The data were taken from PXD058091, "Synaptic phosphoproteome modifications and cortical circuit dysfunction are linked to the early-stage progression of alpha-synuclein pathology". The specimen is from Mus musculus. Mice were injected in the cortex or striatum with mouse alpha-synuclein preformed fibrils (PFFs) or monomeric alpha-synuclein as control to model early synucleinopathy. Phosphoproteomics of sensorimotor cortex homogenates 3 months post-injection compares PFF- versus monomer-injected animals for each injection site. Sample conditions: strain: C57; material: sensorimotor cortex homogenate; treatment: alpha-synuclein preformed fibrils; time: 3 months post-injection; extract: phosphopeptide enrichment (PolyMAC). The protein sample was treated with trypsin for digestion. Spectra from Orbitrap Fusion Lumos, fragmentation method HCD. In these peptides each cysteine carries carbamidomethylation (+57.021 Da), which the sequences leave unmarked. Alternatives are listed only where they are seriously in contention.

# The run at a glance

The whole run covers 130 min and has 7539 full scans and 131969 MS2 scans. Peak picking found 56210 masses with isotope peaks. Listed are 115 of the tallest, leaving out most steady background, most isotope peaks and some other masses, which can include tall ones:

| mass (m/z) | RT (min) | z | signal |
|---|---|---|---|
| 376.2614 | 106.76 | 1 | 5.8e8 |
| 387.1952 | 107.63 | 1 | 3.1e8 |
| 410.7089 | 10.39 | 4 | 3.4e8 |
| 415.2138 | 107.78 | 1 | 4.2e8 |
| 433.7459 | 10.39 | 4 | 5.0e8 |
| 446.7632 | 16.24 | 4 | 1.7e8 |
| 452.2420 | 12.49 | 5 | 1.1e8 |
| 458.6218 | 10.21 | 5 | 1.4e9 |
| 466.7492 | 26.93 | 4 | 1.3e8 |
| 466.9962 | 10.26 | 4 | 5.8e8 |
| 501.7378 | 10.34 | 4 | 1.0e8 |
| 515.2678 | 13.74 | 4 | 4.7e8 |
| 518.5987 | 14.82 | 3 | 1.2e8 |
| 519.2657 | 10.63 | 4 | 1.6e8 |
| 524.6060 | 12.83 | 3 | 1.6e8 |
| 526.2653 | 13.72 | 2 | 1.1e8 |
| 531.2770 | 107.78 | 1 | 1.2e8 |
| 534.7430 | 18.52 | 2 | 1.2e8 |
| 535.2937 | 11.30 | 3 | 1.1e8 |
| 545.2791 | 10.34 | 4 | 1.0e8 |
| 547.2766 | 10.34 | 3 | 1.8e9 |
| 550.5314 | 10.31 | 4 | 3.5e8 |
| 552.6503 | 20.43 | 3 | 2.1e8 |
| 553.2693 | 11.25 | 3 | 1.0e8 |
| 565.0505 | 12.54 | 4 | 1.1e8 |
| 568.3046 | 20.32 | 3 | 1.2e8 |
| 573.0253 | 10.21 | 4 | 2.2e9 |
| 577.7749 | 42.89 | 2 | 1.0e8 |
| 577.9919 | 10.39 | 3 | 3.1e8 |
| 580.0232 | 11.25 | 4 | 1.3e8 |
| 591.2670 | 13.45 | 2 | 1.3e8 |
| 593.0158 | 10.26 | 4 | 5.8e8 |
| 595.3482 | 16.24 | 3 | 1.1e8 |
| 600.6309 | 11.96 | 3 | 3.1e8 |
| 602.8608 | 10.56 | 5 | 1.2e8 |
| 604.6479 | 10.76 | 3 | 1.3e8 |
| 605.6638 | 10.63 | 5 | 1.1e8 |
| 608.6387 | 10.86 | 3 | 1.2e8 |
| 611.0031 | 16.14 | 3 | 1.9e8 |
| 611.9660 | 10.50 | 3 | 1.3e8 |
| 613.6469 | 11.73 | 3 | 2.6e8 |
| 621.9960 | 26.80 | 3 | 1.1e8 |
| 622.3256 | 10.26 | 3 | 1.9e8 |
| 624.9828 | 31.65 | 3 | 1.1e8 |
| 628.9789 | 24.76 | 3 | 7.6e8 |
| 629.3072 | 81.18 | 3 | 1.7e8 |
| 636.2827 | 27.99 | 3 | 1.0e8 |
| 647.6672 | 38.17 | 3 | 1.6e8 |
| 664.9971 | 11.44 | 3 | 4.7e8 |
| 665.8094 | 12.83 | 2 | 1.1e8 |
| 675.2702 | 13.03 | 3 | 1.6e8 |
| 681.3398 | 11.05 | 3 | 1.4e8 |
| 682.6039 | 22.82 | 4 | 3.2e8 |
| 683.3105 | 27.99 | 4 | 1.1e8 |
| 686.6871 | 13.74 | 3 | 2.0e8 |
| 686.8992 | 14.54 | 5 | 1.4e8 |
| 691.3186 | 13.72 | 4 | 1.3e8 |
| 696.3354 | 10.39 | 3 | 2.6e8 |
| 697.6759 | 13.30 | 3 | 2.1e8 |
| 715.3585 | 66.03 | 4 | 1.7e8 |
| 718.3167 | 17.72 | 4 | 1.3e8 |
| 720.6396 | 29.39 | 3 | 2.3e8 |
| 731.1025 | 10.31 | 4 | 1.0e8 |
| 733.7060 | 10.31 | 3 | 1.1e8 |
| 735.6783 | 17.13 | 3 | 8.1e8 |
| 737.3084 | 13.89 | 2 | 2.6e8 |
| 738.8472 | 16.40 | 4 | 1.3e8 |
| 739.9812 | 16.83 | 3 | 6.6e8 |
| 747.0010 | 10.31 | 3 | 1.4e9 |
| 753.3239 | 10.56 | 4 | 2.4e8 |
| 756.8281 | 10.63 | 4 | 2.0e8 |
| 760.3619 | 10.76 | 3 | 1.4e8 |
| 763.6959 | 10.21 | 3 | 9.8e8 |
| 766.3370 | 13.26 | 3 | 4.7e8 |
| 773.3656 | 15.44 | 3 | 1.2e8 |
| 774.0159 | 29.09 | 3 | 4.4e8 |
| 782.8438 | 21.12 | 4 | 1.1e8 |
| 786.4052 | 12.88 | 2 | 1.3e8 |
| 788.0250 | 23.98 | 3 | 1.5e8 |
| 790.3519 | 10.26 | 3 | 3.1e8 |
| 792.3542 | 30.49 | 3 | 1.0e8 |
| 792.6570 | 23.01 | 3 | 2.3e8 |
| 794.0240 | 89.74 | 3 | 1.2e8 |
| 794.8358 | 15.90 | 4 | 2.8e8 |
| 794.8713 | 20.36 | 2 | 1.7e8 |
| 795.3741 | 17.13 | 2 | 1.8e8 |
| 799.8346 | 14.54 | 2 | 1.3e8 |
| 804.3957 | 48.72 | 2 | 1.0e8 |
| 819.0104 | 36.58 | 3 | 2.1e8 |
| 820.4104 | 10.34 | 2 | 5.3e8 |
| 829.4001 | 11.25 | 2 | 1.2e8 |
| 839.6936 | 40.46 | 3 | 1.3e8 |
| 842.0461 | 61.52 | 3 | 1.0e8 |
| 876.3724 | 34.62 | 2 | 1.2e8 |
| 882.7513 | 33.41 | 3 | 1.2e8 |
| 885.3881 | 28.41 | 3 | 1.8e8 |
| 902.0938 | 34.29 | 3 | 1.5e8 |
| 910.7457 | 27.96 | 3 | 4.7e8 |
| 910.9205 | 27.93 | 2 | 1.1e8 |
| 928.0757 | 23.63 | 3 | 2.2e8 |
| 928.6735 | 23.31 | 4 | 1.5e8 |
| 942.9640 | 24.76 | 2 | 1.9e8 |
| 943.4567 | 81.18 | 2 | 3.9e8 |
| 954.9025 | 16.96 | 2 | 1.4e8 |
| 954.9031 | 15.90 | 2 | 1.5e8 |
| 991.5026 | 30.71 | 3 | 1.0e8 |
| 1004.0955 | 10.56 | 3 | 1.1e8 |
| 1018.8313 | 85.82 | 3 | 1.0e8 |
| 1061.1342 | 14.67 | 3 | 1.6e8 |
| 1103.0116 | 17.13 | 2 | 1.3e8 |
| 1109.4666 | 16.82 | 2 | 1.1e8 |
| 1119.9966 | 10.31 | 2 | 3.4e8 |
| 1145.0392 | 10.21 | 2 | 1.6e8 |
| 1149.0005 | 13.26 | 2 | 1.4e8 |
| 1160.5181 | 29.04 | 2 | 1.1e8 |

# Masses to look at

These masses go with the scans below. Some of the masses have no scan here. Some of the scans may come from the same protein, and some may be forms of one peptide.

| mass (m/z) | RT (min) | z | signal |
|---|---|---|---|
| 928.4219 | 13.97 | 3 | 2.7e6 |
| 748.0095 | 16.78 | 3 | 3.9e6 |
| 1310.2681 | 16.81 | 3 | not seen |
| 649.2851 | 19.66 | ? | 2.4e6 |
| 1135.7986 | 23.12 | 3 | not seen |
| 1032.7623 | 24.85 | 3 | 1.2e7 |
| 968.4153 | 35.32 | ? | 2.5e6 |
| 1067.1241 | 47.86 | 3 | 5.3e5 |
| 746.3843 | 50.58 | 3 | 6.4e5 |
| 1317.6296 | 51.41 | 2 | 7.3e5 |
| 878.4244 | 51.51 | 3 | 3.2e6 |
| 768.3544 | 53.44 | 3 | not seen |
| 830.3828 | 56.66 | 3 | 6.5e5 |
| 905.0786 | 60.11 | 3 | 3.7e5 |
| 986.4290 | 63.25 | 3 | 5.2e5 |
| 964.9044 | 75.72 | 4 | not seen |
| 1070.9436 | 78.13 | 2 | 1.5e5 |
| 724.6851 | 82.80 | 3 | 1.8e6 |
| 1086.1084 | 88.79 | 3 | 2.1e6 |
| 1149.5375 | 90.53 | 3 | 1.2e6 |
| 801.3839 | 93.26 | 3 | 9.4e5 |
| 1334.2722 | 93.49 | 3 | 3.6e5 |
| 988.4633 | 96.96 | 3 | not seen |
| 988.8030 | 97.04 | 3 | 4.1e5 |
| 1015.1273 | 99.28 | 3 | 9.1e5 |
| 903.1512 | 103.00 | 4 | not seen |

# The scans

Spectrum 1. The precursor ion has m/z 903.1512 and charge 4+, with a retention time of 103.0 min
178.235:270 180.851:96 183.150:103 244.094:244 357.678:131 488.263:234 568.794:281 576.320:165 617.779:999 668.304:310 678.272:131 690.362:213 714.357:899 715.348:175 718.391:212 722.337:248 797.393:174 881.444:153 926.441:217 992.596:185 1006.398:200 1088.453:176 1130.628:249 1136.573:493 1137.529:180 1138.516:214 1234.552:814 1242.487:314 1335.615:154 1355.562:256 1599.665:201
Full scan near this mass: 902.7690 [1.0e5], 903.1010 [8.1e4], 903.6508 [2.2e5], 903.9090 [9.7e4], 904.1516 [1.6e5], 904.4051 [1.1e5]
Fragment annotation:
- y4, 488.263
- y6 +PE, 714.357
- y6^2, 357.678
- y10, 1234.552
- y10^2, 617.779
- y11 +T, 1335.615
- y11^2, 668.304
- b6, 722.337
- b10, 1242.487
- b11 +I, 1355.562
- y7-H3PO4, 797.393
- y8-H3PO4, 926.441
- y8-H2O, 1006.398
- y10-H3PO4, 1136.573
- y10-H3PO4^2, 568.794
- int. QD, 244.094
Suggested sequence: LTYSQEMCDNIQDMLGDLFTPIET[Phospho]PEAQNR
Certainty: 90%
Protein: Syntaxin-binding protein 5-like (Stxbp5l, Q5DQR4)

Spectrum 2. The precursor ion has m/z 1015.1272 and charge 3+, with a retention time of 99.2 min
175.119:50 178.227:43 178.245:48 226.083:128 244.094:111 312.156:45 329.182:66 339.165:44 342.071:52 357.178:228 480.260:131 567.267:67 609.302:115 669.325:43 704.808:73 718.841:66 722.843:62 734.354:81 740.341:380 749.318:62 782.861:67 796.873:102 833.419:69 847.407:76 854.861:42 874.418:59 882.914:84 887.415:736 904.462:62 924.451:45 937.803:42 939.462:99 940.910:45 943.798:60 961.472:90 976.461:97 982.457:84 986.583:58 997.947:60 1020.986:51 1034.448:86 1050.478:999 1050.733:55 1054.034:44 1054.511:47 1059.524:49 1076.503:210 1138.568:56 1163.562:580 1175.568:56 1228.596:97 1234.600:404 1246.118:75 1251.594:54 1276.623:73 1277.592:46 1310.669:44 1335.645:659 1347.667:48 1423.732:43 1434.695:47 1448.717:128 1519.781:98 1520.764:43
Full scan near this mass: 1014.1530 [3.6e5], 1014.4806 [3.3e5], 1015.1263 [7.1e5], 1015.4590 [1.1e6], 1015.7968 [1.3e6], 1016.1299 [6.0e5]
Fragment annotation:
- y1 +R, 175.119
- y4 +SFA, 480.260
- y5 +E, 609.302
- y6 +M, 740.341
- y7 +F, 887.415
- y8 +Y, 1050.478
- y9 +L, 1163.562
- y10 +A, 1234.600
- y11 +T, 1335.645
- y12 +I, 1448.717
- y13 +A, 1519.781
- y18^2, 1054.034
- y21^2 +S[Phospho]ID, 1251.594
- b3 +S[Phospho]SS, 342.071
- b15^2, 854.861
- b17^2 +TA, 940.910
- y22-H3PO4^2, 1246.118
- b3-H3PO4, 244.094
- b4-H3PO4, 357.178
- precursor-H3PO4^3, 982.457
- int. KEA, 329.182
Suggested sequence: S[Phospho]SSISS[Phospho]IDKDSKEAITALYFMESFAR
Certainty: 30%
Competing matches: SSS[Phospho]ISS[Phospho]IDKDSKEAITALYFMESFAR (confidence 25%); SS[Phospho]SISS[Phospho]IDKDSKEAITALYFMESFAR (confidence 25%); S[Phospho]SSIS[Phospho]SIDKDSKEAITALYFMESFAR (confidence 5%)
Same sequence; the site is what is uncertain.
Protein: Syntaxin-binding protein 5-like (Stxbp5l, Q5DQR4), if the peptide is right

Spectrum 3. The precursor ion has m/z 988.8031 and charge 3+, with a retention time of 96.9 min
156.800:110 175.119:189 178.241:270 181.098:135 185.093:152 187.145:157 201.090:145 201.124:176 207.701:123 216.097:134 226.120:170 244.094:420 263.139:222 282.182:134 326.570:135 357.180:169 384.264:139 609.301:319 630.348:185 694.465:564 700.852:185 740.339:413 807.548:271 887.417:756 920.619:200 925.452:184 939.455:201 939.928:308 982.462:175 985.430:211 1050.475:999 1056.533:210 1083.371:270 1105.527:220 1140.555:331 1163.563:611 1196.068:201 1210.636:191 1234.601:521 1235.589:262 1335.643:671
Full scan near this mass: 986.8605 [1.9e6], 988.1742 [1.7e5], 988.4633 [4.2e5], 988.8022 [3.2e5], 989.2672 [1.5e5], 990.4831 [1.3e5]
Fragment annotation:
- y1 +R, 175.119
- y5, 609.301
- y6 +M, 740.339
- y7 +F, 887.417
- y8 +Y, 1050.475
- y9 +L, 1163.563
- y10 +A, 1234.601
- y11 +T, 1335.643
- b9, 985.430
- b3-H2O, 244.094
- b4-H2O, 357.180
- precursor-H2O^3, 982.462
- int. EA, 201.090
- int. SI, 201.124
Suggested sequence: SSSISS[Phospho]IDKDSKEAITALYFMESFAR with an M+1 precursor
Certainty: 15%
Competing matches: S[Phospho]SSISSIDKDSKEAITALYFMESFAR with an M+1 precursor (confidence 15%); SSS[Phospho]ISSIDKDSKEAITALYFMESFAR with an M+1 precursor (confidence 15%); SSSISSIDKDS[Phospho]KEAITALYFMESFAR with an M+1 precursor (confidence 15%)
Same sequence; the site is what is uncertain.
Protein: Syntaxin-binding protein 5-like (Stxbp5l, Q5DQR4), if the peptide is right

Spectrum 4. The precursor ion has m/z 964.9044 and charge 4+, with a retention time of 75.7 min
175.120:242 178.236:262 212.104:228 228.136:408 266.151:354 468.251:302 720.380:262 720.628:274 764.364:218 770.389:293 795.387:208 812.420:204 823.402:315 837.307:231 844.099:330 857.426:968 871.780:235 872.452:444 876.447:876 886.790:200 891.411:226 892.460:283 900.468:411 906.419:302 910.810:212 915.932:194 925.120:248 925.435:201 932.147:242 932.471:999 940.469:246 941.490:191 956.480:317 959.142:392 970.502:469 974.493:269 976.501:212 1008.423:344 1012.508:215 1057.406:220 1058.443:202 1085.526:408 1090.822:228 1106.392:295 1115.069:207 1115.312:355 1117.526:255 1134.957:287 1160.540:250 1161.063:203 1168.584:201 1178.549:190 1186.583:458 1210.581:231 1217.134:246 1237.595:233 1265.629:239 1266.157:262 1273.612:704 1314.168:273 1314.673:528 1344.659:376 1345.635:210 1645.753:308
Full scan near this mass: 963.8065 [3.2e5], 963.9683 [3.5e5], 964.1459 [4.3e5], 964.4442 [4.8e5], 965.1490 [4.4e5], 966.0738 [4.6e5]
Fragment annotation:
- y1 +R, 175.120
- y6, 770.389
- y7 +S, 857.426
- y8 +I, 970.502
- y9 +D, 1085.526
- y10 +T, 1186.583
- y11 +S, 1273.612
- y12 +A, 1344.659
- y15^2 +PGF, 823.402
- b22^2, 1106.392
- y10-H2O, 1168.584
- b16-NH3^2, 886.790
- b22-H3PO4^2, 1057.406
- int. PGG, 212.104
Suggested sequence: SS[Phospho]S[Phospho]RGSSEAS[Phospho]PSRDASPGGPGGPGFASTDISMYTLSR
Certainty: 15%
Competing matches: S[Phospho]S[Phospho]SRGSSEAS[Phospho]PSRDASPGGPGGPGFASTDISMYTLSR (confidence 15%); S[Phospho]SS[Phospho]RGSSEAS[Phospho]PSRDASPGGPGGPGFASTDISMYTLSR (confidence 15%); SS[Phospho]S[Phospho]RGSSEASPSRDAS[Phospho]PGGPGGPGFASTDISMYTLSR (confidence 5%)
Same sequence; the site is what is uncertain.
Protein: Voltage-dependent calcium channel gamma-8 subunit (Cacng8, Q8VHW2), if the peptide is right

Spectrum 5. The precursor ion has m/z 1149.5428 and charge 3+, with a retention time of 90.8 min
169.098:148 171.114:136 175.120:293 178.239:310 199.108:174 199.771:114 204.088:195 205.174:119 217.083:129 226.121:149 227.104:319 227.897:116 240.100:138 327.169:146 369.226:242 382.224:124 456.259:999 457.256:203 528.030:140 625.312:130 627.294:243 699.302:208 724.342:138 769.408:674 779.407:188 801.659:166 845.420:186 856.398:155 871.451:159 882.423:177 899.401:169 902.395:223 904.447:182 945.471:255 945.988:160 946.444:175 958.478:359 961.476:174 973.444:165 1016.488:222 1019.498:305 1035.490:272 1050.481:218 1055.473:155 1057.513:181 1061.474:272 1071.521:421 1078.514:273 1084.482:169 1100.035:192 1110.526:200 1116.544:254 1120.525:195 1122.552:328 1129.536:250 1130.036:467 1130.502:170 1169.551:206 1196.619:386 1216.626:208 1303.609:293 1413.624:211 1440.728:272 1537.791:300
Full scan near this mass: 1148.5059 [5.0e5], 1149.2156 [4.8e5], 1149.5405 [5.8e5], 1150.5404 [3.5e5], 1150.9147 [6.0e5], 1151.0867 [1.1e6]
Fragment annotation:
- y1 +R, 175.120
- y4 +PPS, 456.259
- y8, 871.451
- y11 +PDL, 1196.619
- y13 +PF, 1440.728
- y14 +P, 1537.791
- y14^2, 769.408
- y18^2, 1016.488
- y20^2 +PE, 1129.536
- b8, 973.444
- y20-H2O^2, 1120.525
- b10-H2O, 1169.551
- y20^2+i, 1130.036
Suggested sequence: LQCDVEDIITPEPETS[Phospho]PPFPDLSSQLPPSR with an M+2 precursor
Certainty: 55%
Competing matches: LQCDVEDIITPEPET[Phospho]SPPFPDLSSQLPPSR with an M+2 precursor (confidence 5%)
Same sequence; the site is what is uncertain.
Protein: Syntaxin-binding protein 5-like (Stxbp5l, Q5DQR4), if the peptide is right

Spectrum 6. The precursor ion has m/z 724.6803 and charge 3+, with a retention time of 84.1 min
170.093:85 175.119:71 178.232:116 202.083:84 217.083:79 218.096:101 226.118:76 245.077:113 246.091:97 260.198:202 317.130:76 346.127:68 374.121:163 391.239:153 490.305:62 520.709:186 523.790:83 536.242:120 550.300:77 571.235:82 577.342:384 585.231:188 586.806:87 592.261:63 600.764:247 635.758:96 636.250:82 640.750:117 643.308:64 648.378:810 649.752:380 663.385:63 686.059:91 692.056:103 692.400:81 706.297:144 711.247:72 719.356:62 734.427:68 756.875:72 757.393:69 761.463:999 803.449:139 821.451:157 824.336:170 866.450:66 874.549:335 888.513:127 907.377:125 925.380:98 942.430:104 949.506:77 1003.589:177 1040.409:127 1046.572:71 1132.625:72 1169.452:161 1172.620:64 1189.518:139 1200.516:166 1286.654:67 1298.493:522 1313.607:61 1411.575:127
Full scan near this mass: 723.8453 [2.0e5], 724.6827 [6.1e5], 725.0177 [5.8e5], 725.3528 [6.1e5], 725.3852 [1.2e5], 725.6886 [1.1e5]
Fragment annotation:
- y2 +IK, 260.198
- y3 +M, 391.239
- y4 +V, 490.305
- y5 +S, 577.342
- y6 +A, 648.378
- y7 +L, 761.463
- y8 +I, 874.549
- y9 +E, 1003.589
- y10 +E, 1132.625
- b2 +SN, 202.083
- b6, 711.247
- b7 +L, 824.336
- b8 +T, 925.380
- b9 +D, 1040.409
- b9^2, 520.709
- b10 +E, 1169.452
- b10^2, 585.231
- b11 +E, 1298.493
- b11^2, 649.752
- b12 +I, 1411.575
- b12^2, 706.297
- b8-H2O, 907.377
- b9-H3PO4, 942.430
- b10-H3PO4^2, 536.242
- b11-H3PO4, 1200.516
- b11-H3PO4^2, 600.764
- b11-H2O^2, 640.750
- b12-H3PO4, 1313.607
- int. TD, 217.083
- int. DE, 245.077
- int. TDE, 346.127
- int. DEE, 374.121
Suggested sequence: SNS[Phospho]GRELTDEEILASVMIK
Certainty: 60%
Competing matches: S[Phospho]NSGRELTDEEILASVMIK (confidence 30%)
Same sequence; the site is what is uncertain.
Protein: WD repeat-containing protein 44 (Wdr44, Q6NVE8)

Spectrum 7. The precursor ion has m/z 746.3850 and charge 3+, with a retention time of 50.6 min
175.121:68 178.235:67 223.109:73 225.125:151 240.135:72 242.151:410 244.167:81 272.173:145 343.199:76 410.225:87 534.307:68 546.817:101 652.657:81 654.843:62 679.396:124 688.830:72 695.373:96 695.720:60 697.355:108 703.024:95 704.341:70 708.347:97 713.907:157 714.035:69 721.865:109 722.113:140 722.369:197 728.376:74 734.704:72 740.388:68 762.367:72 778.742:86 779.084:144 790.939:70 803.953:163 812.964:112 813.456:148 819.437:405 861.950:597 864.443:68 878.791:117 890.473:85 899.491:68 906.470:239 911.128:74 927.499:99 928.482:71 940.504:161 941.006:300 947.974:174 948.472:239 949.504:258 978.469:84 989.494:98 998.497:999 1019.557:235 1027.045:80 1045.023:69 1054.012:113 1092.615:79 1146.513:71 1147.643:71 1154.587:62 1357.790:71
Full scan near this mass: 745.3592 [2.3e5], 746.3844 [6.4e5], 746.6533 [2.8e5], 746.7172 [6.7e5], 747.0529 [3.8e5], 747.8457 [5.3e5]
Fragment annotation:
- y1 +R, 175.121
- y4 +PVY, 534.307
- y7 +PTS, 819.437
- y7^2, 410.225
- y8 +S, 906.470
- y9 +L, 1019.557
- y10 +K, 1147.643
- y12 +PI, 1357.790
- y12^2, 679.396
- y15^2 +PTS[Phospho], 861.950
- y17^2 +GD, 947.974
- y18^2 +T, 998.497
- b2 +LQ, 242.151
- b3 +T, 343.199
- y13-H3PO4^2, 713.907
- y15-H3PO4^2, 812.964
- y18-H3PO4^2, 949.504
- y18-H2O^2, 989.494
- y19-NH3^2, 1054.012
- b2-NH3, 225.125
- int. PTS[Phospho]PIK, 704.341
- y17^2+i, 948.472
Suggested sequence: LQTGDPTS[Phospho]PIKLSPTSPVYR
Certainty: 98%
Protein: Microtubule-associated tumor suppressor candidate 2 homolog (Mtus2, Q3UHD3)

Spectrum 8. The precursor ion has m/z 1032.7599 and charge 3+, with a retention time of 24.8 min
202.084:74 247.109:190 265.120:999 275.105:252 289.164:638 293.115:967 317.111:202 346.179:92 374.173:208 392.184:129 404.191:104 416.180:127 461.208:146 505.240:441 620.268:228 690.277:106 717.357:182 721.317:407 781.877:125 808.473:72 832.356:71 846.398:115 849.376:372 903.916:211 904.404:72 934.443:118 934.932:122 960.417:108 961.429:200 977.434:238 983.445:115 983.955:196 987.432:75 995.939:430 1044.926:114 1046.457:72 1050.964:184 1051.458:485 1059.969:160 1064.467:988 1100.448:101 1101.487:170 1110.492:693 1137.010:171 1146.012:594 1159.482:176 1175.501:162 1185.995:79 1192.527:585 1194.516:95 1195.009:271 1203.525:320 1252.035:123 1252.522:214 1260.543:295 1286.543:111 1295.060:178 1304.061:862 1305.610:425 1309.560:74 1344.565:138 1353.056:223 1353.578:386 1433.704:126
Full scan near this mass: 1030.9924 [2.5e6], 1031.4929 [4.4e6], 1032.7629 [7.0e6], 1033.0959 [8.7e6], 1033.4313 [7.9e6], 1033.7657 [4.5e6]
Fragment annotation:
- y3 +GGR, 289.164
- y4 +D, 404.191
- y5 +T, 505.240
- y6 +D, 620.268
- y7 +T, 721.317
- y8 +Q, 849.376
- y9 +Q, 977.434
- y10 +S, 1064.467
- y11 +Q, 1192.527
- y12 +L, 1305.610
- y13 +K, 1433.704
- y13^2, 717.357
- y14^2 +E, 781.877
- y15^2 +E, 846.398
- y16^2 +D, 903.916
- y17^2 +D, 961.429
- y18^2 +S[Phospho], 1044.926
- y20^2 +TQ, 1159.482
- y21^2 +A, 1195.009
- y22^2 +D, 1252.522
- y24^2 +SN, 1353.056
- b2 +EY, 293.115
- b3 +V, 392.184
- y8-NH3, 832.356
- y10-H2O, 1046.457
- y11-NH3, 1175.501
- y18-H3PO4^2, 995.939
- y19-H3PO4^2, 1059.969
- y19-NH3^2, 1100.448
- y20-H3PO4^2, 1110.492
- y21-H3PO4^2, 1146.012
- y21-H2O^2, 1185.995
- y22-H3PO4^2, 1203.525
- y23-H3PO4^2, 1260.543
- y24-H3PO4^2, 1304.061
- b2-H2O, 275.105
- b3-H2O, 374.173
- b4-H2O, 461.208
- b6-H2O, 690.277
- a2, 265.120
- int. SN, 202.084
- int. SND, 317.111
- int. VSND, 416.180
Suggested sequence: EYVSNDATQS[Phospho]DDEEKLQSQQTDTDGGR
Certainty: 99%
Protein: WD repeat-containing protein 44 (Wdr44, Q6NVE8)

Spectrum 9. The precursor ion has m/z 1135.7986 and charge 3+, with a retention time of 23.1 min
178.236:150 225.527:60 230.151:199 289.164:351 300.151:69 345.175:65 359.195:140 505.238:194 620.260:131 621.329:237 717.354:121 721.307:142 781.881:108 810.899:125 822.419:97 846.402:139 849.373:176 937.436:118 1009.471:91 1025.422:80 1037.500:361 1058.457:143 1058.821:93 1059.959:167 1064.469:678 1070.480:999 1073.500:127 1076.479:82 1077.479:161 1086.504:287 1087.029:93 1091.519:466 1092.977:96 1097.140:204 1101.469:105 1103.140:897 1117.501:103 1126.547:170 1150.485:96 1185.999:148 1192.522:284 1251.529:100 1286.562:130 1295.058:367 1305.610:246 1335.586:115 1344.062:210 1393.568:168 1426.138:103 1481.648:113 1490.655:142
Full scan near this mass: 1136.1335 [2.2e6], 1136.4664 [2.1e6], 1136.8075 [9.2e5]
Relative to scan 8, the neutral mass is about 309.12 Da heavier. Shared peaks include that scan's y7, y8, y10, y11, y12, y13^2, y14^2 and y15^2.
Fragment annotation:
- y3 +GGR, 289.164
- y5 +TD, 505.238
- y6 +D, 620.260
- y7 +T, 721.307
- y8 +Q, 849.373
- y10 +SQ, 1064.469
- y11 +Q, 1192.522
- y12 +L, 1305.610
- y13^2 +K, 717.354
- y14^2 +E, 781.881
- y15^2 +E, 846.402
- b2 +TK, 230.151
- b3 +E, 359.195
- b5 +YV, 621.329
- b8 +SND, 937.436
- b23^2, 1393.568
- y19-H3PO4^2, 1059.959
- y20-H3PO4^2, 1150.485
- y21-H3PO4^2, 1185.999
- y24-H3PO4^2, 1344.062
- b10-H3PO4, 1091.519
- b18-H3PO4^2, 1058.457
- precursor-H3PO4^3, 1103.140
Suggested sequence: TKEYVSNDAT[Phospho]QS[Phospho]DDEEKLQSQQTDTDGGR
Certainty: 98%
Protein: WD repeat-containing protein 44 (Wdr44, Q6NVE8)

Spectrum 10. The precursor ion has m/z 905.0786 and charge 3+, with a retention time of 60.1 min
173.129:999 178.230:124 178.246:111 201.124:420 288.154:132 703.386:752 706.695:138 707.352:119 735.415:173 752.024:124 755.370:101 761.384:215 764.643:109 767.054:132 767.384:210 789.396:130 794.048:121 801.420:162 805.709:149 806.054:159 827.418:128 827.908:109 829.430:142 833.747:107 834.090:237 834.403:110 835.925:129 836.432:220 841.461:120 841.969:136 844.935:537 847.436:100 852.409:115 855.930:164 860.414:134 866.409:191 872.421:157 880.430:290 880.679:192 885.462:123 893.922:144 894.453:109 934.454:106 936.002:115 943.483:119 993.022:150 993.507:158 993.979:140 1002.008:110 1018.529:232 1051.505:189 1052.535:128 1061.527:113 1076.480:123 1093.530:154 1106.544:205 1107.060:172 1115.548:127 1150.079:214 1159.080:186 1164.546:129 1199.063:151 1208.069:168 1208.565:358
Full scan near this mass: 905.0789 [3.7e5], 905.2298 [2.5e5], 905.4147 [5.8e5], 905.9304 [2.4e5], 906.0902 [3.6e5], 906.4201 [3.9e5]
Fragment annotation:
- y6, 703.386
- y9 +DSI, 1018.529
- y16^2, 893.922
- y18^2 +TV, 993.979
- b2 +SL, 201.124
- b3 +S, 288.154
- y15-H3PO4^2, 801.420
- y16-H3PO4^2, 844.935
- y17-H2O^2, 934.454
- y19-H3PO4^2, 1002.008
- y20-H3PO4^2, 1052.535
- y22-H3PO4^2, 1164.546
- y23-H3PO4^2, 1208.069
- a2, 173.129
- precursor-H3PO4^3, 872.421
- y23-H3PO4^2+i, 1208.565
Suggested sequence: SLSGS[Phospho]TNTVSS[Phospho]EGVTKDSIPCLSVK
Certainty: 45%
Competing matches: SLSGS[Phospho]TNTVSSEGVT[Phospho]KDSIPCLSVK (confidence 20%); SLSGS[Phospho]TNTVS[Phospho]SEGVTKDSIPCLSVK (confidence 5%); SLSGST[Phospho]NTVSS[Phospho]EGVTKDSIPCLSVK (confidence 5%)
Same sequence; the site is what is uncertain.
Protein: Syntaxin-binding protein 5-like (Stxbp5l, Q5DQR4), if the peptide is right

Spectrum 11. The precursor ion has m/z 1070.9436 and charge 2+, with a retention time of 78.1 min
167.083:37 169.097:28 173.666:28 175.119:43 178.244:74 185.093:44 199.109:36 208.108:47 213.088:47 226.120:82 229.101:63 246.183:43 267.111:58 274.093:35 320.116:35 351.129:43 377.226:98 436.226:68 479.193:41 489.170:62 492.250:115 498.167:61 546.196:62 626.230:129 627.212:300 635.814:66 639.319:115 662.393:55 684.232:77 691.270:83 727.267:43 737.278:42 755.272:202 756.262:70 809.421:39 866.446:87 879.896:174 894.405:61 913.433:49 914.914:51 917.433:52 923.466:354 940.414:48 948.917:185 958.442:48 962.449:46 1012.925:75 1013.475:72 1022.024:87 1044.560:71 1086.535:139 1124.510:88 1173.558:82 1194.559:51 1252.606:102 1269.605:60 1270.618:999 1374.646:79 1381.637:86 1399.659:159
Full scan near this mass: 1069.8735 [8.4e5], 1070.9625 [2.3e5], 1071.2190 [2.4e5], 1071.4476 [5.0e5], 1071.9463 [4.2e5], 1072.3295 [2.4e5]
Fragment annotation:
- y2 +VK, 246.183
- y3 +M, 377.226
- y4 +D, 492.250
- y5 +F, 639.319
- y7 +GL, 809.421
- y8 +G, 866.446
- y9 +G, 923.466
- y10 +Y, 1086.535
- y11 +S, 1173.558
- y12 +P, 1270.618
- y12^2, 635.814
- y13 +E, 1399.659
- y16^2 +PDM[Oxidation], 879.896
- y12-H2O, 1252.606
- y13-H2O, 1381.637
- int. PS-H2O, 167.083
- int. PS, 185.093
- int. PD, 213.088
- int. PDM[Oxidation]E, 489.170
Suggested sequence: GASS[Phospho]PDM[Oxidation]EPSYGGGLFDMVK
Certainty: 85%
Competing matches: GAS[Phospho]SPDM[Oxidation]EPSYGGGLFDMVK (confidence 15%)
Same sequence; the site is what is uncertain.
Protein: Auxilin (Dnajc6, Q80TZ3)

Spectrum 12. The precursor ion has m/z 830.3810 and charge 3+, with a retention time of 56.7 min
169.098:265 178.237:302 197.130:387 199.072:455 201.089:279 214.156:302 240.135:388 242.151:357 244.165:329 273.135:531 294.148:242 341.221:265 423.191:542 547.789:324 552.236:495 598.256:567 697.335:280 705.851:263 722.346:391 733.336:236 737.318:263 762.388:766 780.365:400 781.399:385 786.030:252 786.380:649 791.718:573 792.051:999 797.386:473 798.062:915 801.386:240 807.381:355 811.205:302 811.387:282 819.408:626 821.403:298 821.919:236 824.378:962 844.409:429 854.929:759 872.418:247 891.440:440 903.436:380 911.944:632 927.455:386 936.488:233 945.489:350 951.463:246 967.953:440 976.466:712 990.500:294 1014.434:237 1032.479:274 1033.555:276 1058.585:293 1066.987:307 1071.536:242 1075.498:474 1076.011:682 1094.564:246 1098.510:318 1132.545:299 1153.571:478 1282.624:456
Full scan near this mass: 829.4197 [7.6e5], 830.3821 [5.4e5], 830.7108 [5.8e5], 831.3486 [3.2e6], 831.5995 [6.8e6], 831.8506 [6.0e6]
Fragment annotation:
- y6, 762.388
- y7 +E, 891.440
- y8 +V, 990.500
- y9 +Y, 1153.571
- y10 +E, 1282.624
- y11^2 +Q, 705.851
- y13^2 +NL, 819.408
- y14^2 +A, 854.929
- y15^2 +N, 911.944
- y16^2 +E, 976.466
- b2 +QL, 242.151
- y11-NH3^2, 697.335
- y15-NH3^2, 903.436
- y16-NH3^2, 967.953
- y17-NH3^2, 1032.479
- y18-H3PO4^2, 1075.498
- a2, 214.156
- precursor-H2O^3, 824.378
Suggested sequence: QLS[Phospho]EENANLQEYVEKETQEK
Certainty: 98%
Protein: Microtubule-associated tumor suppressor candidate 2 homolog (Mtus2, Q3UHD3)

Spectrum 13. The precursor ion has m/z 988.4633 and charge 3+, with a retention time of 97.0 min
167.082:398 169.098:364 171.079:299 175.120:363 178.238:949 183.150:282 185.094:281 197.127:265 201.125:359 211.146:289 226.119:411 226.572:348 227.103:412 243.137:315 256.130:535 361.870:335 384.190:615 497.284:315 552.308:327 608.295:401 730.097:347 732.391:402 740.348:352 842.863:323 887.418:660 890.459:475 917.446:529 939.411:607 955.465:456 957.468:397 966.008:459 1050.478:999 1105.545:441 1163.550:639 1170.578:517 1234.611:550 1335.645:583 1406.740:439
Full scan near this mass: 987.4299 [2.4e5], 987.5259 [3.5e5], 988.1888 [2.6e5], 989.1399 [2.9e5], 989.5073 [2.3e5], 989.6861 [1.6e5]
Fragment annotation:
- y1 +R, 175.120
- y6, 740.348
- y7 +F, 887.418
- y8 +Y, 1050.478
- y9 +L, 1163.550
- y10 +A, 1234.611
- y11 +T, 1335.645
- b18^2, 957.468
Suggested sequence: S[Phospho]SSISSIDKDSKEAITALYFMESFAR
Certainty: 25%
Competing matches: SSSIS[Phospho]SIDKDSKEAITALYFMESFAR (confidence 20%); SSS[Phospho]ISSIDKDSKEAITALYFMESFAR (confidence 15%); SS[Phospho]SISSIDKDSKEAITALYFMESFAR (confidence 15%)
Same sequence; the site is what is uncertain.
Protein: Syntaxin-binding protein 5-like (Stxbp5l, Q5DQR4), if the peptide is right

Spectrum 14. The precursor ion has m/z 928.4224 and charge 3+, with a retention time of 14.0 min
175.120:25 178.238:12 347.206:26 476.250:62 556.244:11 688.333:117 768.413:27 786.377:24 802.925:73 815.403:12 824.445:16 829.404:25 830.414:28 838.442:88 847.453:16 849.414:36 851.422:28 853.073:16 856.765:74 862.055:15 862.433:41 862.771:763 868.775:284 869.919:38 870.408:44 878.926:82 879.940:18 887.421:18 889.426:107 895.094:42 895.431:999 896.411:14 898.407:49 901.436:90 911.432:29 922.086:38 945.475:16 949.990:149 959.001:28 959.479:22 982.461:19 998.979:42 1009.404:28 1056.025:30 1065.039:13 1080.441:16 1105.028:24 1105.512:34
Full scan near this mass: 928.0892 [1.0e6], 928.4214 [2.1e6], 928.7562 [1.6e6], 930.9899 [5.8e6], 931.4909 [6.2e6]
Fragment annotation:
- y1 +R, 175.120
- y3 +TA, 347.206
- y4 +E, 476.250
- y6 +PD, 688.333
- y9 +PGS[Phospho], 1009.404
- y10 +A, 1080.441
- b17^2, 768.413
- b19^2 +S[Phospho]A, 887.421
- y9-H3PO4, 911.432
- y10-H3PO4, 982.461
- b18-H3PO4^2, 802.925
- b19-H3PO4^2, 838.442
- b19-NH3^2, 878.926
- b22-H3PO4^2, 998.979
- b24-H3PO4^2, 1105.028
- precursor-H3PO4^3, 895.431
- precursor-H2O^3, 922.086
Suggested sequence: KGGALREERPGAAGGGAS[Phospho]APGS[Phospho]PDETAR with an M+1 precursor
Certainty: 90%
Protein: Protocadherin-8 (Pcdh8, Q7TSK3)

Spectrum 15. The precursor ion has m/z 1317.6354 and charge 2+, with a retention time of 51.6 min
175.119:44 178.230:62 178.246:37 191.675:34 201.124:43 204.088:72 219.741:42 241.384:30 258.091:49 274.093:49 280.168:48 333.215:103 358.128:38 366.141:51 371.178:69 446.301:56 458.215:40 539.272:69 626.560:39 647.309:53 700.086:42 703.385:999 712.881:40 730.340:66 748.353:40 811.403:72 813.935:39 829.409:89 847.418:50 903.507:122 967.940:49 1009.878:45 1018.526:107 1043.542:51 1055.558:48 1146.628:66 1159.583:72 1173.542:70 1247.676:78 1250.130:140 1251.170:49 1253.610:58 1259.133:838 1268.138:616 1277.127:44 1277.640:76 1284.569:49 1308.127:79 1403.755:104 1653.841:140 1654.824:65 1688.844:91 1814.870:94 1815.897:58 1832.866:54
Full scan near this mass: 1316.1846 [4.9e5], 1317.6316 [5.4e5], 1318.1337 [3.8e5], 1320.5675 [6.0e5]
Fragment annotation:
- y3 +SVK, 333.215
- y4 +L, 446.301
- y6 +PC, 703.385
- y8 +SI, 903.507
- y9 +D, 1018.526
- y10 +K, 1146.628
- y11 +T, 1247.676
- y13 +GV, 1403.755
- y22^2, 1173.542
- b2 +SL, 201.124
- b7, 647.309
- b8 +T, 748.353
- b9 +V, 847.418
- y16-H3PO4, 1688.844
- b8-H2O, 730.340
- b9-H2O, 829.409
- b19-H3PO4, 1832.866
- precursor-H3PO4^2, 1268.138
- precursor-H2O^2, 1308.127
- int. PC, 258.091
- int. IPC, 371.178
Suggested sequence: SLSGSTNTVSS[Phospho]EGVTKDSIPCLSVK with an M+1 precursor
Certainty: 50%
Competing matches: SLSGSTNTVS[Phospho]SEGVTKDSIPCLSVK with an M+1 precursor (confidence 45%)
Same sequence; the site is what is uncertain.
Protein: Syntaxin-binding protein 5-like (Stxbp5l, Q5DQR4)

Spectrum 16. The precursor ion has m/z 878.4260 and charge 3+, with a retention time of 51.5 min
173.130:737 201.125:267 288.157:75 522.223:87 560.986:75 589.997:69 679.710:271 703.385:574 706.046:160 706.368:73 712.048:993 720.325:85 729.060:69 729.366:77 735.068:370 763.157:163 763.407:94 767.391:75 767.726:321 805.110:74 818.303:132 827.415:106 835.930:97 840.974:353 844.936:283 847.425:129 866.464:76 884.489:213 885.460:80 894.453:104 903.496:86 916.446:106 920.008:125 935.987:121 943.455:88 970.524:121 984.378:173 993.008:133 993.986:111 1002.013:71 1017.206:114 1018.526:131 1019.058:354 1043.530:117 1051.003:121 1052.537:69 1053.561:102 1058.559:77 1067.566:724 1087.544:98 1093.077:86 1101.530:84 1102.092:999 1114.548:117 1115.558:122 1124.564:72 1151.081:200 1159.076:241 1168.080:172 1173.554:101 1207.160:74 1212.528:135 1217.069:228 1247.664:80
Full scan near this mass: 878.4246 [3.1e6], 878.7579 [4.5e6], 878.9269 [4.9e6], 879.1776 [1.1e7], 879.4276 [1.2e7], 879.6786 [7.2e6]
Fragment annotation:
- y6, 703.385
- y8 +SI, 903.496
- y9 +D, 1018.526
- y11 +TK, 1247.664
- y17^2, 943.455
- y18^2 +T, 993.986
- y19^2 +N, 1051.003
- y20^2 +T, 1101.530
- y22^2 +GS, 1173.554
- y23^2 +S, 1217.069
- b2 +SL, 201.125
- b3 +S, 288.157
- b9, 847.425
- y16-H3PO4^2, 844.936
- y19-H3PO4^2, 1002.013
- y20-H3PO4^2, 1052.537
- y22-H3PO4^2, 1124.564
- y23-H3PO4^2, 1168.080
- b10-H3PO4, 916.446
- a2, 173.130
Suggested sequence: SLSGSTNTVS[Phospho]SEGVTKDSIPCLSVK
Certainty: 45%
Competing matches: SLSGSTNTVSS[Phospho]EGVTKDSIPCLSVK (confidence 45%); SLSGSTNTVSSEGVT[Phospho]KDSIPCLSVK (confidence 5%)
Same sequence; the site is what is uncertain.
Protein: Syntaxin-binding protein 5-like (Stxbp5l, Q5DQR4)

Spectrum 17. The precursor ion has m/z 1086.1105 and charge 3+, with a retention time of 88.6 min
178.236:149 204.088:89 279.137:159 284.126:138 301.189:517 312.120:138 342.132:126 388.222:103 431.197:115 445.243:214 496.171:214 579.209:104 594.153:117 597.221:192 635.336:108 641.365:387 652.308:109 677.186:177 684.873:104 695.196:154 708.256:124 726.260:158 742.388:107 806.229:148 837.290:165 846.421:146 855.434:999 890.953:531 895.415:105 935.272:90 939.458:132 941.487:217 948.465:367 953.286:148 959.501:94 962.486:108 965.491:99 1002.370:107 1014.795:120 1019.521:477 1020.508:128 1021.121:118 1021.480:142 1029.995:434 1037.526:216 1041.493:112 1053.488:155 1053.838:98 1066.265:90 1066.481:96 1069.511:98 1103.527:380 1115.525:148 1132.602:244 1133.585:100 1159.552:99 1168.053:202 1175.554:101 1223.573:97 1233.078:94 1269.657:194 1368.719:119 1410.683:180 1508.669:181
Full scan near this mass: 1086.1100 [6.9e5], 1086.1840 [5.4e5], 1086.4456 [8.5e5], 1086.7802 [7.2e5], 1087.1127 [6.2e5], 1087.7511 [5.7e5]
Fragment annotation:
- y3 +PGK, 301.189
- y4 +S, 388.222
- y5 +G, 445.243
- y7 +PV, 641.365
- y10 +TGY, 962.486
- y11 +G, 1019.521
- y12 +L, 1132.602
- y13 +H, 1269.657
- y13^2, 635.336
- y14 +V, 1368.719
- y14^2, 684.873
- y15^2 +D, 742.388
- y17^2 +PE, 855.434
- y18^2 +A, 890.953
- y19^2 +D, 948.465
- y20^2 +Y, 1029.995
- y21^2 +F, 1103.527
- y22^2 +E, 1168.053
- y17-H2O^2, 846.421
- y19-H2O^2, 939.458
- y20-NH3^2, 1021.480
- y22-NH3^2, 1159.552
- y23-H2O^2, 1223.573
- b3-H3PO4, 312.120
- b5-H3PO4, 594.153
- b6-H3PO4, 695.196
- b8-H3PO4, 953.286
- b17-H2O^2, 1053.838
- int. DAP, 284.126
- int. PED, 342.132
Suggested sequence: [Acetyl]-AS[Phospho]ES[Phospho]DTEEFYDAPEDVHLGTGYPVGSPGK
Certainty: 80%
Competing matches: [Acetyl]-AS[Phospho]ESDT[Phospho]EEFYDAPEDVHLGTGYPVGSPGK (confidence 10%); [Acetyl]-ASES[Phospho]DT[Phospho]EEFYDAPEDVHLGTGYPVGSPGK (confidence 5%)
Same sequence; the site is what is uncertain.
Protein: WD repeat-containing protein 44 (Wdr44, Q6NVE8)

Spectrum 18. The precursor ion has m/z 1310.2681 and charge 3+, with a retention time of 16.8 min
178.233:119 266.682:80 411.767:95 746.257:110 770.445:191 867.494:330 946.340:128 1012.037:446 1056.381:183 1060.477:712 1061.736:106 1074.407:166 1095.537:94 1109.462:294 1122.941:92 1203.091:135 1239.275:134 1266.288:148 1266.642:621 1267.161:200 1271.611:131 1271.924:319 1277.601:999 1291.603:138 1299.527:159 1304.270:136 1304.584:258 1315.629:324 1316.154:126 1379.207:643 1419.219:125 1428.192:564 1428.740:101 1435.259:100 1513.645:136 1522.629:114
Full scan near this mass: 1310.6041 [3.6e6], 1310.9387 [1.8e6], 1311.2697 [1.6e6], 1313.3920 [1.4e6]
Fragment annotation:
- y7, 770.445
- y8 +P, 867.494
- y19^2, 1012.037
- y20^2 +S[Phospho], 1095.537
- y22^2 +SQ, 1203.091
- y24^2 +PQ, 1315.629
- y26^2 +PQ, 1428.192
- y36^3, 1271.924
- b8, 746.257
- b10 +EA, 946.340
- b11 +Q, 1074.407
- b13 +PQ, 1299.527
- y24-H3PO4^2, 1266.642
- y26-H3PO4^2, 1379.207
- b11-H2O, 1056.381
- b29-H2O^2, 1522.629
- precursor-H3PO4^3, 1277.601
- precursor-H2O^3, 1304.270
- precursor-NH3^3, 1304.584
Suggested sequence: DGGGENTDEAQPQPQSQS[Phospho]PSSNKRPSNSTPPPTQLSK
Certainty: 85%
Protein: Serine/threonine-protein phosphatase 2A 56 kDa regulatory subunit (Ppp2r5d, Q7TNL5)

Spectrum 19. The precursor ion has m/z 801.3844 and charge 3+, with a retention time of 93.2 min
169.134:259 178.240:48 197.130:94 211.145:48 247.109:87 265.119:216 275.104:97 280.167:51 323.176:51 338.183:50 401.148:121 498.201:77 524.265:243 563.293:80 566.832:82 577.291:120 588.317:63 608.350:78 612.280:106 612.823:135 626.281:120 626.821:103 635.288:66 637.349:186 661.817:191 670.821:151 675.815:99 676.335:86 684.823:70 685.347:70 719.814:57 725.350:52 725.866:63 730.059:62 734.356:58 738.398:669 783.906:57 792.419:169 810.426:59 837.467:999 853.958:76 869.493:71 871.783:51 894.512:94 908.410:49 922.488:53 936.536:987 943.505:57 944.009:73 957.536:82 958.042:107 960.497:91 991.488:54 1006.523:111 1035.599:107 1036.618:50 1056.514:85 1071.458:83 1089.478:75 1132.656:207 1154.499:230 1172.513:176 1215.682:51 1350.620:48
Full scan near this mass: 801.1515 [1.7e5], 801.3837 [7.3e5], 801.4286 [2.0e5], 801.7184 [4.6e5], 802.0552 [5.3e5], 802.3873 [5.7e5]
Fragment annotation:
- y2 +YR, 338.183
- y3 +W, 524.265
- y4 +L, 637.349
- y5 +T, 738.398
- y6 +V, 837.467
- y7 +V, 936.536
- y8 +V, 1035.599
- y9 +P, 1132.656
- y9^2, 566.832
- y15^2, 943.505
- b9, 1089.478
- y10-H3PO4, 1215.682
- y10-H3PO4^2, 608.350
- y15-H3PO4^2, 894.512
- y17-H3PO4^2, 1006.523
- b2-H2O, 275.104
- b9-H3PO4, 991.488
- b9-H2O, 1071.458
- b10-H3PO4, 1172.513
- b11-H3PO4^2, 635.288
- b12-H3PO4^2, 684.823
- b13-H3PO4^2, 734.356
- a2, 265.119
- int. PV-CO, 169.134
- int. PV, 197.130
- int. PL, 211.145
- y15^2+i, 944.009
Suggested sequence: EYGS[Phospho]PLKAYT[Phospho]PVVVTLWYR
Certainty: 98%
Protein: Cyclin-dependent kinase 11B (Cdk11b, P24788)

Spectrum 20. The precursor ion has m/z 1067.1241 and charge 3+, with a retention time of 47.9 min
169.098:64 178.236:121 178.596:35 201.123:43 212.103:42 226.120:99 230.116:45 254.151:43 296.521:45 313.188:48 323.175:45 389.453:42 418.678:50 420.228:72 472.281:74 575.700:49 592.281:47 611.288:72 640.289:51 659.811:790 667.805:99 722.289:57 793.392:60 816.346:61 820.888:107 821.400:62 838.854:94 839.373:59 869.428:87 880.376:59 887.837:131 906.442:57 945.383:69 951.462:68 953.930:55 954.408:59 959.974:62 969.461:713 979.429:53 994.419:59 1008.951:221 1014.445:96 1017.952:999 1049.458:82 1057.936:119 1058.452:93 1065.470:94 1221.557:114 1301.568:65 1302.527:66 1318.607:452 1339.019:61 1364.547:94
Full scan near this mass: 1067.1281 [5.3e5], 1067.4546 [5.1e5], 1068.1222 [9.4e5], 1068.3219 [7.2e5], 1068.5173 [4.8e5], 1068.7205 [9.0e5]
Fragment annotation:
- y5, 592.281
- y8 +NSL, 906.442
- y11 +PSM, 1221.557
- y11^2, 611.288
- y12 +P, 1318.607
- y12^2, 659.811
- y15^2 +PPQ, 820.888
- y16^2 +P, 869.428
- b2 +SL, 201.123
- y12-NH3, 1301.568
- y24-H2O^2, 1302.527
- b13-H3PO4, 1364.547
- int. PPQ, 323.175
- int. PPPQ, 420.228
Suggested sequence: SLTEM[Oxidation]SSDFGHSS[Phospho]PPPQPPSMNSLSSENR
Certainty: 20%
Competing matches: SLTEM[Oxidation]S[Phospho]SDFGHSSPPPQPPSMNSLSSENR (confidence 10%); S[Phospho]LTEM[Oxidation]SSDFGHSSPPPQPPSMNSLSSENR (confidence 10%); SLTEM[Oxidation]SS[Phospho]DFGHSSPPPQPPSMNSLSSENR (confidence 5%)
Same sequence; the site is what is uncertain.
Protein: Ubiquitin carboxyl-terminal hydrolase CYLD (Cyld, Q80TQ2), if the peptide is right

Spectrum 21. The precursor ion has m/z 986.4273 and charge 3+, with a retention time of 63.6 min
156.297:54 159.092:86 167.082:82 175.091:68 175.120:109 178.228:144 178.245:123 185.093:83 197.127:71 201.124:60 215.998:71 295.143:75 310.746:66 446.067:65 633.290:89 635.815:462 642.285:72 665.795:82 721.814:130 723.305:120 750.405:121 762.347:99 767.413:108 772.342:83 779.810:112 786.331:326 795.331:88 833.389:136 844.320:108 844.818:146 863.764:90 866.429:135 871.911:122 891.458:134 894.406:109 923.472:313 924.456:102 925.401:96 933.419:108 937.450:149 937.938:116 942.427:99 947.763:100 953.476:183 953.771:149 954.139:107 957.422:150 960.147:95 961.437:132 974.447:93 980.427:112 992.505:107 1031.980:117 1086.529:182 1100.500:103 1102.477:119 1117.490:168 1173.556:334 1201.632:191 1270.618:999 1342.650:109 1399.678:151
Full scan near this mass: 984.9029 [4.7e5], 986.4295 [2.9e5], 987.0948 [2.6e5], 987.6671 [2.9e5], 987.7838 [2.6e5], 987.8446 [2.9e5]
Against scan 11, the neutral mass is about 816.39 Da heavier. Recurring here: that scan's y8, y9, y10, y11, y12, y12^2 and y13.
Fragment annotation:
- y8, 866.429
- y9 +G, 923.472
- y10 +Y, 1086.529
- y11 +S, 1173.556
- y12 +P, 1270.618
- y12^2, 635.815
- y13 +E, 1399.678
- b7, 833.389
- b9 +GA, 961.437
- b14^2, 779.810
- b15^2 +E, 844.320
- b11-H3PO4, 1117.490
- b15-H3PO4^2, 795.331
- precursor-H3PO4^3, 953.771
- precursor-H2O^3, 980.427
- int. PS-H2O, 167.082
- int. PS, 185.093
- b15^2+i, 844.818
Suggested sequence: MKDSENKGASS[Phospho]PDMEPSYGGGLFDMVK
Certainty: 70%
Competing matches: MKDSENKGAS[Phospho]SPDMEPSYGGGLFDMVK (confidence 20%)
Same sequence; the site is what is uncertain.
Protein: Auxilin (Dnajc6, Q80TZ3)

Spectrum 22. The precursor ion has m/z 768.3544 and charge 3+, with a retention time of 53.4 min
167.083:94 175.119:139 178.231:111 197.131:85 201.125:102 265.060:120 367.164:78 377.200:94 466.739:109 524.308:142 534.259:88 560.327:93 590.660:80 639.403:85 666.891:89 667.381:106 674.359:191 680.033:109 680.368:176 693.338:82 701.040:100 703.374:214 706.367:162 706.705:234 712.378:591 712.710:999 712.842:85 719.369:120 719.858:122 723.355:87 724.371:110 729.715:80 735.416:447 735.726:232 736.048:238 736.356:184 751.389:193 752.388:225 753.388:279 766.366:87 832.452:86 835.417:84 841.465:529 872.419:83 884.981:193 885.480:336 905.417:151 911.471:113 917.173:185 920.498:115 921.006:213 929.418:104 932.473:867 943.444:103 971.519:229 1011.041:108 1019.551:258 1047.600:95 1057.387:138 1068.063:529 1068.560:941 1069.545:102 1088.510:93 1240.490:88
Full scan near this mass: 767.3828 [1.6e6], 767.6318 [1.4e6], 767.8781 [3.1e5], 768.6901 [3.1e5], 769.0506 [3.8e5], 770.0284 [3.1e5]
Fragment annotation:
- y1 +R, 175.119
- y4 +EET, 534.259
- y6 +TT, 736.356
- y7 +V, 835.417
- y8 +P, 932.473
- y8^2, 466.739
- y13^2, 753.388
- b9, 1057.387
- b11-NH3, 1240.490
Suggested sequence: KAQS[Phospho]AACMEISLPVTTEETR with an M+1 precursor
Certainty: 55%
Protein: Syntaxin-binding protein 5-like (Stxbp5l, Q5DQR4), if the peptide is right

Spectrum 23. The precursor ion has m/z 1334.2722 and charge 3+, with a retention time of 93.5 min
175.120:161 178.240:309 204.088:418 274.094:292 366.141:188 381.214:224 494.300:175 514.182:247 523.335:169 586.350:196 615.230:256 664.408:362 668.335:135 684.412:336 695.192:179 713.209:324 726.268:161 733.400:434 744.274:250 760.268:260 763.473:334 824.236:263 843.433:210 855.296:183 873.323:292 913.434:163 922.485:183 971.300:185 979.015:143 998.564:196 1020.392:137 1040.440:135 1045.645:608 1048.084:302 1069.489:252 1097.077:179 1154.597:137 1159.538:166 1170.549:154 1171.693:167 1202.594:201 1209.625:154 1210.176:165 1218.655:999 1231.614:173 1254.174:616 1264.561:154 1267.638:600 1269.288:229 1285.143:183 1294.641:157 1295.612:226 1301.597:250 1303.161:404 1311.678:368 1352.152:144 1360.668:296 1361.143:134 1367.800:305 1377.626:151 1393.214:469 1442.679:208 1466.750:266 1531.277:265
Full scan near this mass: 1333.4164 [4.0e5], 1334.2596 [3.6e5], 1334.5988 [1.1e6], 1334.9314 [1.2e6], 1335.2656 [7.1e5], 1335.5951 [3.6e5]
Fragment annotation:
- y3 +SFK, 381.214
- y4 +L, 494.300
- y6 +GL, 664.408
- y7 +V, 763.473
- y10 +PGK, 1045.645
- y14^2, 733.400
- y16^2 +GY, 843.433
- y18^2 +GT, 922.485
- y19^2 +L, 979.015
- y21^2 +VH, 1097.077
- y22^2 +D, 1154.597
- y24^2 +PE, 1267.638
- y25^2 +A, 1303.161
- y26^2 +D, 1360.668
- b6, 713.209
- b8 +EE, 971.300
- y12-H3PO4, 1171.693
- y12-H3PO4^2, 586.350
- y14-H3PO4, 1367.800
- y14-H3PO4^2, 684.412
- y20-H3PO4^2, 998.564
- y21-H3PO4^2, 1048.084
- y24-H3PO4^2, 1218.655
- y25-H3PO4^2, 1254.174
- y25-NH3^2, 1294.641
- y26-H3PO4^2, 1311.678
- y26-NH3^2, 1352.152
- y27-H3PO4^2, 1393.214
- y28-H3PO4^2, 1466.750
- y29-H3PO4^2, 1531.277
- b5-H3PO4, 514.182
- b6-H3PO4, 615.230
- b6-H2O, 695.192
- b7-H3PO4, 744.274
- b7-H2O, 824.236
- b8-H3PO4, 873.323
- b9-H3PO4, 1020.392
- precursor-H3PO4^3, 1301.597
Suggested sequence: [Acetyl]-ASES[Phospho]DTEEFYDAPEDVHLGTGYPVGS[Phospho]PGKVGLLSFK
Certainty: 65%
Competing matches: [Acetyl]-AS[Phospho]ESDTEEFYDAPEDVHLGTGYPVGS[Phospho]PGKVGLLSFK (confidence 25%)
Same sequence; the site is what is uncertain.
Protein: WD repeat-containing protein 44 (Wdr44, Q6NVE8)

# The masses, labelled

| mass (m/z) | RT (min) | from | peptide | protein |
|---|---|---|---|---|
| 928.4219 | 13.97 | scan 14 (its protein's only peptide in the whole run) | KGGALREERPGAAGGGAS[Phospho]APGS[Phospho]PDETAR with an M+1 precursor | Pcdh8 (rests on one peptide) |
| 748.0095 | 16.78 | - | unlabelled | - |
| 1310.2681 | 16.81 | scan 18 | DGGGENTDEAQPQPQSQS[Phospho]PSSNKRPSNSTPPPTQLSK | Ppp2r5d |
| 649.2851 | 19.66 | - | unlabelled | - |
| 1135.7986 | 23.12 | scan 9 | TKEYVSNDAT[Phospho]QS[Phospho]DDEEKLQSQQTDTDGGR | Wdr44 |
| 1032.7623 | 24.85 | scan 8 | EYVSNDATQS[Phospho]DDEEKLQSQQTDTDGGR | Wdr44 |
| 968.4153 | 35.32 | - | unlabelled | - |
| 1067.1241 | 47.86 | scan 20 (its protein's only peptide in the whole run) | SLTEM[Oxidation]SSDFGHSS[Phospho]PPPQPPSMNSLSSENR (only a guess) | Cyld, if the peptide is right (rests on one peptide) |
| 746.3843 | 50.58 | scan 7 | LQTGDPTS[Phospho]PIKLSPTSPVYR | Mtus2 |
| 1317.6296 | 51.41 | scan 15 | SLSGSTNTVSS[Phospho]EGVTKDSIPCLSVK with an M+1 precursor (site uncertain) | Stxbp5l |
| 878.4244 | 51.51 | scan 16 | SLSGSTNTVS[Phospho]SEGVTKDSIPCLSVK (site uncertain) | Stxbp5l |
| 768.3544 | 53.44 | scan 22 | KAQS[Phospho]AACMEISLPVTTEETR with an M+1 precursor (uncertain) | Stxbp5l, if the peptide is right |
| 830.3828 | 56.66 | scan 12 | QLS[Phospho]EENANLQEYVEKETQEK | Mtus2 |
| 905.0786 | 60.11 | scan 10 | SLSGS[Phospho]TNTVSS[Phospho]EGVTKDSIPCLSVK (only a guess) | Stxbp5l, if the peptide is right |
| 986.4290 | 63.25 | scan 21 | MKDSENKGASS[Phospho]PDMEPSYGGGLFDMVK (site uncertain) | Dnajc6 |
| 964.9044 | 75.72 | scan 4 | SS[Phospho]S[Phospho]RGSSEAS[Phospho]PSRDASPGGPGGPGFASTDISMYTLSR (only a guess) | Cacng8, if the peptide is right |
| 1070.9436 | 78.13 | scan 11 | GASS[Phospho]PDM[Oxidation]EPSYGGGLFDMVK (site uncertain) | Dnajc6 |
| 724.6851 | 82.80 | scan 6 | SNS[Phospho]GRELTDEEILASVMIK (site uncertain) | Wdr44 |
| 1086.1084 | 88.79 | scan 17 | [Acetyl]-AS[Phospho]ES[Phospho]DTEEFYDAPEDVHLGTGYPVGSPGK (site uncertain) | Wdr44 |
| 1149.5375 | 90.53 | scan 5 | LQCDVEDIITPEPETS[Phospho]PPFPDLSSQLPPSR with an M+2 precursor (uncertain) | Stxbp5l, if the peptide is right |
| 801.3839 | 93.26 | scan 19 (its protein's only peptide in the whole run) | EYGS[Phospho]PLKAYT[Phospho]PVVVTLWYR | Cdk11b (rests on one peptide) |
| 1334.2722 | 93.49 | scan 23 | [Acetyl]-ASES[Phospho]DTEEFYDAPEDVHLGTGYPVGS[Phospho]PGKVGLLSFK (site uncertain) | Wdr44 |
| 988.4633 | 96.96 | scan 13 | S[Phospho]SSISSIDKDSKEAITALYFMESFAR (only a guess) | Stxbp5l, if the peptide is right |
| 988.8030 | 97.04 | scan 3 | SSSISS[Phospho]IDKDSKEAITALYFMESFAR with an M+1 precursor (only a guess) | Stxbp5l, if the peptide is right |
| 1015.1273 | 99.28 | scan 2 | S[Phospho]SSISS[Phospho]IDKDSKEAITALYFMESFAR (only a guess) | Stxbp5l, if the peptide is right |
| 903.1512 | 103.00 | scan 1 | LTYSQEMCDNIQDMLGDLFTPIET[Phospho]PEAQNR | Stxbp5l |

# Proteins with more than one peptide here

- Scans 1, 15 and 16: 2 peptides of Syntaxin-binding protein 5-like (Stxbp5l, Q5DQR4). These scans cover residues 588-612 and 1050-1079 of its 1185 residues. Scans 2, 3, 5, 10, 13 and 22 may belong here too.
- Scans 6, 8, 9, 17 and 23: 5 peptides of WD repeat-containing protein 44 (Wdr44, Q6NVE8). These scans cover residues 2-37, 344-362 and 394-422 of its 915 residues.
- Scans 7 and 12: 2 peptides of Microtubule-associated tumor suppressor candidate 2 homolog (Mtus2, Q3UHD3). These scans cover residues 1284-1303 and 1317-1336 of its 1353 residues.
- Scans 11 and 21: 2 peptides of Auxilin (Dnajc6, Q80TZ3). These scans cover residues 26-52 of its 938 residues.